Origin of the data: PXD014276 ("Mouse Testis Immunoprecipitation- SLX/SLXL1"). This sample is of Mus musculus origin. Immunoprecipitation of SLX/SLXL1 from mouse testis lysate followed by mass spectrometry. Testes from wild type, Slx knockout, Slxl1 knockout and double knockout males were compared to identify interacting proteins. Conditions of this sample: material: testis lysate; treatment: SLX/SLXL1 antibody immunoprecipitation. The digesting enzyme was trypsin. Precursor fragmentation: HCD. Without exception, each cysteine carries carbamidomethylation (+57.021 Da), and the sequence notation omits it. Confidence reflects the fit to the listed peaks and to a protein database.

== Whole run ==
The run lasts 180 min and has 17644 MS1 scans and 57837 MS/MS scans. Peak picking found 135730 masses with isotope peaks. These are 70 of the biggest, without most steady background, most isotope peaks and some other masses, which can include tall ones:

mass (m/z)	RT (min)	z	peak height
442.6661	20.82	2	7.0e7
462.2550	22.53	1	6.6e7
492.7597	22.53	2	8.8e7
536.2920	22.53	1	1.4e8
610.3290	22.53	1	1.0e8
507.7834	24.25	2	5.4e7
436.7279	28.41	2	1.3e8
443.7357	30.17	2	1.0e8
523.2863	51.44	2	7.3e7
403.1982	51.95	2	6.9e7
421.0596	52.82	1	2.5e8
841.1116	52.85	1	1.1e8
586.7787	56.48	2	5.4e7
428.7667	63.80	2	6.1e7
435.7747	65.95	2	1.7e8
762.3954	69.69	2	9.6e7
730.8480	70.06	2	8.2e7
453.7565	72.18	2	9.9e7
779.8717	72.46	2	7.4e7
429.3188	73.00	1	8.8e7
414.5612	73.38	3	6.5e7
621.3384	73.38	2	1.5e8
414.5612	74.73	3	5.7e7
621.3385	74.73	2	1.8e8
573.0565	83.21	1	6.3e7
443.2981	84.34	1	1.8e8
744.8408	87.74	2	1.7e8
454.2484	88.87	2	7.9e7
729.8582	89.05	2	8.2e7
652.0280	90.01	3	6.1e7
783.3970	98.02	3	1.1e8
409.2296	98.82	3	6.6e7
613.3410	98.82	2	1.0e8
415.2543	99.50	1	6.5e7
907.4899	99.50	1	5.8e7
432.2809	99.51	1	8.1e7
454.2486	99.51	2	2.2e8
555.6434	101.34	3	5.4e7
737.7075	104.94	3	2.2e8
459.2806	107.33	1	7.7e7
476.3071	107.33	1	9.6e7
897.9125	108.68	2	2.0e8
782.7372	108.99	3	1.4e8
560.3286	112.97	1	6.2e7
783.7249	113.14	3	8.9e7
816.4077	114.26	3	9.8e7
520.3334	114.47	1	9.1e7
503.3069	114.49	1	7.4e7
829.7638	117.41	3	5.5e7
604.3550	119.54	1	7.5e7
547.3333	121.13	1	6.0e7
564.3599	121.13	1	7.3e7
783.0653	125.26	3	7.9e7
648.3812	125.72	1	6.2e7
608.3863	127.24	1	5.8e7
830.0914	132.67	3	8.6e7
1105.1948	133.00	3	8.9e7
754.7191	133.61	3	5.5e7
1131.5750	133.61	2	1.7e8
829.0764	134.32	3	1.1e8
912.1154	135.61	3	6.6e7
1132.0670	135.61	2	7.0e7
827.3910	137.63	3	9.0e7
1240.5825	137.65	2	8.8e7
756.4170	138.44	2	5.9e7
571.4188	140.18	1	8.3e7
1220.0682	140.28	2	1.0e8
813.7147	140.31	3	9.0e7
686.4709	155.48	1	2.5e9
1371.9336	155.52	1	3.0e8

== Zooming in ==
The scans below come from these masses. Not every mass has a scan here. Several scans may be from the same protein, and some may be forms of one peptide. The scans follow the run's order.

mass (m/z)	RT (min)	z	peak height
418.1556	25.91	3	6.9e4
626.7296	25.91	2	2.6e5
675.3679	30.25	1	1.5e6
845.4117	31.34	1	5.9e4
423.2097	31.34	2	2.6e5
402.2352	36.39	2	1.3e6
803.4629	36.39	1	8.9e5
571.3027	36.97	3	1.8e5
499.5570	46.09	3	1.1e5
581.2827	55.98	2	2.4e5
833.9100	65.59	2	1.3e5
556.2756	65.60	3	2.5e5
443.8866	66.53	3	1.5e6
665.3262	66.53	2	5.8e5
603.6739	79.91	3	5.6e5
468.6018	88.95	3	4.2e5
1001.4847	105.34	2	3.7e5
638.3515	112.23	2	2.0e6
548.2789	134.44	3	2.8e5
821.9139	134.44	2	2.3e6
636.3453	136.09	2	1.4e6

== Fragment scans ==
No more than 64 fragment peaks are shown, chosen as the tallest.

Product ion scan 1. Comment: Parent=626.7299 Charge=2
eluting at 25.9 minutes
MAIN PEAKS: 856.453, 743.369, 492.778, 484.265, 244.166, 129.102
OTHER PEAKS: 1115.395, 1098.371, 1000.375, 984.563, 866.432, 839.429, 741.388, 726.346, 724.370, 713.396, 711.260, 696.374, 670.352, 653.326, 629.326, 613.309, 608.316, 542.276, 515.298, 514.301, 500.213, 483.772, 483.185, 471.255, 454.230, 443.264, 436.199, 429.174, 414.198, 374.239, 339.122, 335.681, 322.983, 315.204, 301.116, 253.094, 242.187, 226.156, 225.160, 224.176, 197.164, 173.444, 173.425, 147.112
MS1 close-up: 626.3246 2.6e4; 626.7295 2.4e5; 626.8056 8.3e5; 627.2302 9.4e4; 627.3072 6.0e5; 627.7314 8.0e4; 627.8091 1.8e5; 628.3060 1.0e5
Sequence: HDGTMCDTCR
ID confidence: probable, 90%
From: E3 ubiquitin-protein ligase MIB1 (Mib1, Q80SY4)
Ion assignments:
ion	m/z
y8	1000.375
y9	1115.395
b2	253.094
y3	436.199
y5	711.260
y9-17	1098.371

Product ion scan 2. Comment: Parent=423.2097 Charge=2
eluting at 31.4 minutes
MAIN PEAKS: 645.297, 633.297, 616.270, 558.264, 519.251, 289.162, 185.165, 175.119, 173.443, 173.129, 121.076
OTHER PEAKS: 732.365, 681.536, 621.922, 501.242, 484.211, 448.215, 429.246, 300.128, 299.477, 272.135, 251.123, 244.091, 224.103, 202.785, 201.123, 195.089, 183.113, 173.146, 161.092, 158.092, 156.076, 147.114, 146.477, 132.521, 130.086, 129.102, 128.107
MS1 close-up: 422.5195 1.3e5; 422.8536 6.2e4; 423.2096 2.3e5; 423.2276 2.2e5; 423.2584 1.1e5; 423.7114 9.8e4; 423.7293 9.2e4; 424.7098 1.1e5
Sequence: SLSGPDNR
ID confidence: confident, 99%
From: RNA-binding protein EWS (Ewsr1, Q61545)
Ion assignments:
ion	m/z
a2	173.129
y6	645.297
y2	289.162
y5	558.264
y1	175.119
b2	201.123
y4	501.242
y1-17	158.092
y2-17	272.135
y4^2+	251.123
y4-17	484.211
b2-18	183.113

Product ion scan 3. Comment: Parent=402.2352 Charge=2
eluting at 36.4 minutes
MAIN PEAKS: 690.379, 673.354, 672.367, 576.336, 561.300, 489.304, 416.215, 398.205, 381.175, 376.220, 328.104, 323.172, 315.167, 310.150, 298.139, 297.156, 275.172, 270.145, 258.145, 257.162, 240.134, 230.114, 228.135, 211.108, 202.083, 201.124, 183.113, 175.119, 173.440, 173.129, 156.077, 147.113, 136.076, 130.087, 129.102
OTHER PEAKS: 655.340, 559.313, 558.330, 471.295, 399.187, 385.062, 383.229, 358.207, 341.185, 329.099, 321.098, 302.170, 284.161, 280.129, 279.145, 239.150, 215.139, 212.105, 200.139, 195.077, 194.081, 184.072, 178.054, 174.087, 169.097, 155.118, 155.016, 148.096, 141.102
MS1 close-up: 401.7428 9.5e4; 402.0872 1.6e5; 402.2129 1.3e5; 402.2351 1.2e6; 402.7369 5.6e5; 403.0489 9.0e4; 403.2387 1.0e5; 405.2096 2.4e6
Sequence: LNSLTQK
ID confidence: confident, 99%
From: Serine/threonine-protein kinase 31 (Stk31, Q99MW1)
Ion assignments:
ion	m/z
y3	376.220
y2-17	258.145
int(SL-18)	183.113
y5	576.336
y1-18	129.102
y6	690.379
y6-17	673.354
int(TQ)	230.114
y2	275.172
b3	315.167
y2-18	257.162
b2-17	211.108
b3-18	297.156
y1	147.113
b2	228.135
int(SL-28)	173.129
int(SL)	201.124
y4	489.304
int(NS)	202.083
b3-17	298.139
y1-17	130.087
int(NSLT)	416.215
y6-18	672.367
int(SLT)	302.170
y5-18	558.330
int(SLT-18)	284.161
a2	200.139
y3-18	358.207
y5-17	559.313
int(TQ-18)	212.105
int(NS-28)	174.087
int(LT)	215.139
y4-18	471.295
int(NS-18)	184.072

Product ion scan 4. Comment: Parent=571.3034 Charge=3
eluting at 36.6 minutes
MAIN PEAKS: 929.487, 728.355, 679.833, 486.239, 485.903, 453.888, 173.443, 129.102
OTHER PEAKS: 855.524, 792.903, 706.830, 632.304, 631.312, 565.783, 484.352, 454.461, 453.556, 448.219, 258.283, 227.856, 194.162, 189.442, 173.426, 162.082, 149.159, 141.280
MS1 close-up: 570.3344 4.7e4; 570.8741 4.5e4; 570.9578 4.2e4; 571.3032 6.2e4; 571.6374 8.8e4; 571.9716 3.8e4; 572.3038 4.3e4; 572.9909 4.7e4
Sequence: KKPPMNSMR(me2)GGMPPR
ID confidence: unlikely, 30%
From: RNA-binding protein EWS (Ewsr1, Q61545), if the peptide is right
Ion assignments:
ion	m/z
y13^2+	728.355
y12^2+	679.833
b2^2+	129.102
y12^3+ isotope	453.888
y8	929.487
y11^2+	631.312
y10^2+	565.783
y12^3+	453.556

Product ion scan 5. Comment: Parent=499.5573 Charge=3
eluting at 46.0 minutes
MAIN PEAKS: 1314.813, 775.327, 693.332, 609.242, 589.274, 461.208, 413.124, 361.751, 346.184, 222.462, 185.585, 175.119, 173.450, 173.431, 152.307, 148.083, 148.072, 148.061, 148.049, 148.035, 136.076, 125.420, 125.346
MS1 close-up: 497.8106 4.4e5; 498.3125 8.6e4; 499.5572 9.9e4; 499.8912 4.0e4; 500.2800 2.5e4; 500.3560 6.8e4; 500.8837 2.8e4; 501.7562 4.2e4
Sequence: DHCPVLGEQN(deam)GNR
ID confidence: confident, 98%
From: E3 ubiquitin-protein ligase MIB1 (Mib1, Q80SY4)
Ion assignments:
ion	m/z
b5	609.242
b3	413.124
y4	461.208
y1	175.119
y3	346.184
y7	775.327
y5	589.274

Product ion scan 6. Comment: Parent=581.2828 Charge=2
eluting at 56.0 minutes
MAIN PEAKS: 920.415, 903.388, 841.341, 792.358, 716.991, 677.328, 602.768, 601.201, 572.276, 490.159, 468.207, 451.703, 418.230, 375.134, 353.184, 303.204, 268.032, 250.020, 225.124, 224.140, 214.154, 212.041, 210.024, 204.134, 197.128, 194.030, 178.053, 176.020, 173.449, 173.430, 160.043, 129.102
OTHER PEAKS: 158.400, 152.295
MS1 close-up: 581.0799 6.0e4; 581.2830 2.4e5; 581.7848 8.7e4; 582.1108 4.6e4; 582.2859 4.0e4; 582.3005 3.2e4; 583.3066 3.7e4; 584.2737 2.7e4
Sequence: QLQDMQDVGK
ID confidence: confident, 99%
From: E3 ubiquitin-protein ligase MIB1 (Mib1, Q80SY4)
Ion assignments:
ion	m/z
y2	204.134
y7	792.358
y3	303.204
a2	214.154
y8-17	903.388
y6	677.328
b2-17	225.124
b7-18	841.341
prec-18^2+	572.276
b3-17	353.184
y8	920.415
int(DMQD)	490.159
y4	418.230
int(QDM)	375.134
y1-18	129.102
b4-17	468.207
y8-18^2+	451.703
b2-18	224.140

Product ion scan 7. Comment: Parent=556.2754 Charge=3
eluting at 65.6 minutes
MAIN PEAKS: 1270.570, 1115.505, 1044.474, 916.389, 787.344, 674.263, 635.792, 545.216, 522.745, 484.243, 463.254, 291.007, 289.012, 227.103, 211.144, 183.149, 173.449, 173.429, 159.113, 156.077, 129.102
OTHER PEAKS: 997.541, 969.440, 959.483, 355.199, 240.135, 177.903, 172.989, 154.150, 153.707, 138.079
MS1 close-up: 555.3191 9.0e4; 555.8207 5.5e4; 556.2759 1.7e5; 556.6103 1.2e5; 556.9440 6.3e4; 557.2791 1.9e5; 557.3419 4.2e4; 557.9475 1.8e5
Sequence: SVPIPEKEIECTQH
ID confidence: confident, 99%
From: Serine/threonine-protein kinase 31 (Stk31, Q99MW1)
Ion assignments:
ion	m/z
int(PI-28)	183.149
a2	159.113
y10^2+	635.792
y1	156.077
int(PE)	227.103
int(PI)	211.144
y8^2+	522.745
y6	787.344
y8	1044.474
y7	916.389
y5	674.263
y4	545.216
int(PEKE)	484.243
y10	1270.570
int(PEK)	355.199

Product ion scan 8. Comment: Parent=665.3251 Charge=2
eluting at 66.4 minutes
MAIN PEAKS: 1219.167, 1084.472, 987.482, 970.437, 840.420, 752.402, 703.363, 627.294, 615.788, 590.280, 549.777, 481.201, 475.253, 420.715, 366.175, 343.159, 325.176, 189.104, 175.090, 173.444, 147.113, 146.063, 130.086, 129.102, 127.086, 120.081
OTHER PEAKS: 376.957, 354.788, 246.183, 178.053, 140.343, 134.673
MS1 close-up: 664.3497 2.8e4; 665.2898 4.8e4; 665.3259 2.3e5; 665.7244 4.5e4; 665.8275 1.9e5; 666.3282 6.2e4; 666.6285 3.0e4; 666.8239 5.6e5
Sequence: VDQFHLDDNVK
ID confidence: confident, 99%
From: Serine/threonine-protein kinase 31 (Stk31, Q99MW1)
Ion assignments:
ion	m/z
y6	703.363
y7	840.420
b9	1084.472
y1	147.113
y8	987.482
y10^2+	615.788
b8	970.437
y5	590.280
b3	343.159
y4	475.253
y1-18	129.102
imm. F	120.081
b5	627.294
y7^2+	420.715
y1-17	130.086
y2	246.183

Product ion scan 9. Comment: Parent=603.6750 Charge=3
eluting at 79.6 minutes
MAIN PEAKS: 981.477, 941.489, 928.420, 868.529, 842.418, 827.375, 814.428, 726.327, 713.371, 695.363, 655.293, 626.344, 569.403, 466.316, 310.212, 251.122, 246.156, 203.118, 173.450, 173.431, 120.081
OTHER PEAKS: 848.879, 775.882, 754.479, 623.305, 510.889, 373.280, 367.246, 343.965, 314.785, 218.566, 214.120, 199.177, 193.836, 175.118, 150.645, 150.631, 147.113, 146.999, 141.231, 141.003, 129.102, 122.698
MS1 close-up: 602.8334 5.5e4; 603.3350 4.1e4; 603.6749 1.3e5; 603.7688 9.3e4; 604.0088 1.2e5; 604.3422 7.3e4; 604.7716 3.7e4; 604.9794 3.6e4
Sequence: RPLVCSEVNGQPVLLK
ID confidence: confident, 99%
From: Serine/threonine-protein kinase 31 (Stk31, Q99MW1)
Ion assignments:
ion	m/z
b7	842.418
y5	569.403
y8	868.529
b4	466.316
b8	941.489
b5	626.344
b6-18	695.363
int(PLV)	310.212
b6	713.371
a7	814.428
y7	754.479
y1-18	129.102
b3	367.246
int(VN)	214.120
y3	373.280
y1	147.113
b3-18^2+	175.118

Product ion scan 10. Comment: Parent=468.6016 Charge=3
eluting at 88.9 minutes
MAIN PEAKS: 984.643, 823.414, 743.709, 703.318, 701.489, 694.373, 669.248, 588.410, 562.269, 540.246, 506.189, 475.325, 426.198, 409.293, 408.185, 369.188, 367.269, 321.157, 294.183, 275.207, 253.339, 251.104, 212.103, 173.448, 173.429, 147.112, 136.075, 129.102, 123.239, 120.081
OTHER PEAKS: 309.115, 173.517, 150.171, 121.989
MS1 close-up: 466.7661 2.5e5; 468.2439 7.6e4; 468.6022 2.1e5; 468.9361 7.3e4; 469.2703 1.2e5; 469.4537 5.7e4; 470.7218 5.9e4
Sequence: NPNVDYLLSIKK
ID confidence: confident, 99%
From: Serine/threonine-protein kinase 31 (Stk31, Q99MW1)
Ion assignments:
ion	m/z
y1-18	129.102
y4	475.325
y5	588.410
imm. Y	136.075
y2	275.207
b2	212.103
y1	147.112
b6	703.318
b4-17	408.185
int(PNVD)	426.198
y6	701.489
b5	540.246
b3-17	309.115

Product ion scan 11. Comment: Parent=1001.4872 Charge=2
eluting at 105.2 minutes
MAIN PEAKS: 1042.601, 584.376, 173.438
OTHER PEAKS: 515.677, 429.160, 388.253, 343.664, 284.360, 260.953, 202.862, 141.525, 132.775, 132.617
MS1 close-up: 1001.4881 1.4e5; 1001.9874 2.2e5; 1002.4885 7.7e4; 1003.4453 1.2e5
Sequence: SSEDPSDEISSGNIPVLQK
ID confidence: possible, 60%
From: E3 ubiquitin-protein ligase MIB1 (Mib1, Q80SY4), if the peptide is right
Ion assignments:
ion	m/z
y5	584.376
y10	1042.601
y3	388.253
int(SEDP)	429.160

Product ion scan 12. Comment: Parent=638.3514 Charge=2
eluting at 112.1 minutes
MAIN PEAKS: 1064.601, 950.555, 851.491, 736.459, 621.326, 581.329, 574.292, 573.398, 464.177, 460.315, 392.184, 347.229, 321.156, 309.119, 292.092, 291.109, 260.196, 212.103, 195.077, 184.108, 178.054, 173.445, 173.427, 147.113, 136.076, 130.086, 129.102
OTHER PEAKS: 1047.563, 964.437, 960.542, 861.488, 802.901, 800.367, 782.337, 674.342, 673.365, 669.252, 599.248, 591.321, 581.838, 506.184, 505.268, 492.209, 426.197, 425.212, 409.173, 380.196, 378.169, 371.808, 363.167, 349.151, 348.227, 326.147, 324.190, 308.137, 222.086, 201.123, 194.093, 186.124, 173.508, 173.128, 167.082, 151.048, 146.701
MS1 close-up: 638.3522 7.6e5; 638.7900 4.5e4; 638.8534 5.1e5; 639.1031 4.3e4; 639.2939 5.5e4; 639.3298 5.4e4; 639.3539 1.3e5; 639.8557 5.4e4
Relative to scan 10, the neutral mass is about 128.09 Da lighter. The peaks in common include scan 10's b2 and y1. Moved by the same mass: scan 10's y4 to 347.229 (y3 here), y5 to 460.315 (y4 here), y6 to 573.398 (y5 here).
Sequence: NPNVDYLLSIK
ID confidence: confident, 99%
From: Serine/threonine-protein kinase 31 (Stk31, Q99MW1)
Ion assignments:
ion	m/z
y7	851.491
y3	347.229
b2	212.103
y8	950.555
y6	736.459
y5	573.398
y9	1064.601
y1	147.113
y4	460.315
b3-17	309.119
y2	260.196
b2-17	195.077
y1-18	129.102
y1-17	130.086
a2	184.108
imm. Y	136.076
y10^2+	581.329
int(DYL)	392.184
b3	326.147
b2-18	194.093
y9-17	1047.563
int(PNVD)	426.197
int(DYLL)	505.268
int(LS-28)	173.128
int(NVDY)	492.209
int(LS)	201.123
int(VDY)	378.169
b4	425.212
b3-18	308.137

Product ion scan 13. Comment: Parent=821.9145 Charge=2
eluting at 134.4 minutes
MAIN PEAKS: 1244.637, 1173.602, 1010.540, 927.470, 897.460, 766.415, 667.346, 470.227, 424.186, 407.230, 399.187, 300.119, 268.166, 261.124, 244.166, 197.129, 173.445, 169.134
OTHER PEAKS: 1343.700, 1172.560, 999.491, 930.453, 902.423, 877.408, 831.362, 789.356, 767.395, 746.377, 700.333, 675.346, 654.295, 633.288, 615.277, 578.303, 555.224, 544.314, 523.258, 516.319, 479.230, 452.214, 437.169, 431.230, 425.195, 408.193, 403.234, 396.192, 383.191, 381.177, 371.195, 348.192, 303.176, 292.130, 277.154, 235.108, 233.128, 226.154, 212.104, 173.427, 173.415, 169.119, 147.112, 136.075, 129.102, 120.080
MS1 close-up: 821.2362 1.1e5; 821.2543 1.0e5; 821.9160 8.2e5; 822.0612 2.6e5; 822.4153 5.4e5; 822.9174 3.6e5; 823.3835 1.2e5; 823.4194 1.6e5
Sequence: SDPVAYLMVPYYPK
ID confidence: confident, 99%
From: Serine/threonine-protein kinase 31 (Stk31, Q99MW1)
Ion assignments:
ion	m/z
y5	667.346
int(PV-28)	169.134
y2	244.166
y10	1244.637
int(PVA)	268.166
int(PV)	197.129
y8	1010.540
y9	1173.602
b3	300.119
y7	897.460
int(PYY)	424.186
int(PY)	261.124
y3	407.230
b5	470.227
y6	766.415
b4	399.187
int(AYL)	348.192
int(PVAY)	431.230
b6	633.288
b7	746.377
imm. Y	136.075
int(PVAYL)	544.314
int(PY-28)	233.128
y2-18	226.154
a4	371.195
int(AYLM)	479.230
b5-18	452.214
int(YL)	277.154
y11	1343.700
b6-18	615.277
int(VPYY)	523.258
y1	147.112
int(AY)	235.108
b4-18	381.177
b8	877.408
int(YLM)	408.193
int(DPVA)	383.191
y1-18	129.102

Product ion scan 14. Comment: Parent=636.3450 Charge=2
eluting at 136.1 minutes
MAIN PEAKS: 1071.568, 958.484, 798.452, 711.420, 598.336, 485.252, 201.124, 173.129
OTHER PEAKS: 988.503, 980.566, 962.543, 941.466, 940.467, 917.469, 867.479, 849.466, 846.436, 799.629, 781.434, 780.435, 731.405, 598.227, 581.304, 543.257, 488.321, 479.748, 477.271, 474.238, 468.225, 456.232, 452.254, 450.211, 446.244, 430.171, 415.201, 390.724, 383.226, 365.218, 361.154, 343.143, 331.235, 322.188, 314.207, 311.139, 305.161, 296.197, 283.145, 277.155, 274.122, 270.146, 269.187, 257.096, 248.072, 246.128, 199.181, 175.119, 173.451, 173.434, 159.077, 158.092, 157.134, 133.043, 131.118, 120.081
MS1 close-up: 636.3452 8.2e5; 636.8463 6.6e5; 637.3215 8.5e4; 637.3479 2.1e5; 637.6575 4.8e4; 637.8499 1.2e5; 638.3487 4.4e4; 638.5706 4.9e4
Sequence: SLLCSLIYFR
ID confidence: confident, 99%
From: Serine/threonine-protein kinase 31 (Stk31, Q99MW1)
Ion assignments:
ion	m/z
y7	958.484
y6	798.452
a2	173.129
y8	1071.568
b2	201.124
y4	598.336
y3	485.252
y5	711.420
b3	314.207
int(LCS)	361.154
y1	175.119
int(LCS-18)	343.143
y2	322.188
y3-17	468.225
int(LC)	274.122
b4	474.238
imm. C(cam)	133.043
b4-18	456.232
y2-17	305.161
int(LC-28)	246.128
int(CS)	248.072
y7-18	940.467
int(YF-28)	283.145
imm. F	120.081
a4	446.244
b3-18	296.197
int(SLIY)	477.271
int(YF)	311.139
y4-17	581.304
y1-17	158.092
y6-18	780.435
y7^2+	479.748
int(IY)	277.155
y6-18^2+	390.724
b5-18	543.257

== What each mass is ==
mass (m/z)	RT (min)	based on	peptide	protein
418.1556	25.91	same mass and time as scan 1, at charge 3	HDGTMCDTCR	Mib1
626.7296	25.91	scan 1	HDGTMCDTCR	Mib1
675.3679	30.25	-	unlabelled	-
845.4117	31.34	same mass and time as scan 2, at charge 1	SLSGPDNR	Ewsr1
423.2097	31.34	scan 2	SLSGPDNR	Ewsr1
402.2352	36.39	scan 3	LNSLTQK	Stk31
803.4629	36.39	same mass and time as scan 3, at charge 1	LNSLTQK	Stk31
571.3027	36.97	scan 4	KKPPMNSMR(me2)GGMPPR (only a guess)	Ewsr1, if the peptide is right
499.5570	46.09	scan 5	DHCPVLGEQN(deam)GNR	Mib1
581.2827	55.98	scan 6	QLQDMQDVGK	Mib1
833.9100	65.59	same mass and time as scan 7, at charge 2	SVPIPEKEIECTQH	Stk31
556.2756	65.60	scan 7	SVPIPEKEIECTQH	Stk31
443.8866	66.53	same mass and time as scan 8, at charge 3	VDQFHLDDNVK	Stk31
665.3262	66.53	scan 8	VDQFHLDDNVK	Stk31
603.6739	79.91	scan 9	RPLVCSEVNGQPVLLK	Stk31
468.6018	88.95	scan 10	NPNVDYLLSIKK	Stk31
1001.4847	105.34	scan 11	SSEDPSDEISSGNIPVLQK (uncertain)	Mib1, if the peptide is right
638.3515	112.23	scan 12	NPNVDYLLSIK	Stk31
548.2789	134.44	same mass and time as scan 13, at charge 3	SDPVAYLMVPYYPK	Stk31
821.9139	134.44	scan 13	SDPVAYLMVPYYPK	Stk31
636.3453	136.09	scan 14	SLLCSLIYFR	Stk31

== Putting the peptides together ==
- Scans 1, 5 and 6: 3 peptides of E3 ubiquitin-protein ligase MIB1 (Mib1, Q80SY4). These scans cover residues 80-89, 229-241 and 717-726 of its 1006 residues. Scan 11 may belong here too.
- Scans 3, 7, 8, 9, 10, 12, 13 and 14: 8 peptides of Serine/threonine-protein kinase 31 (Stk31, Q99MW1). These scans cover residues 624-635, 693-699, 744-759, 802-815, 939-959 and 980-993 of its 1018 residues.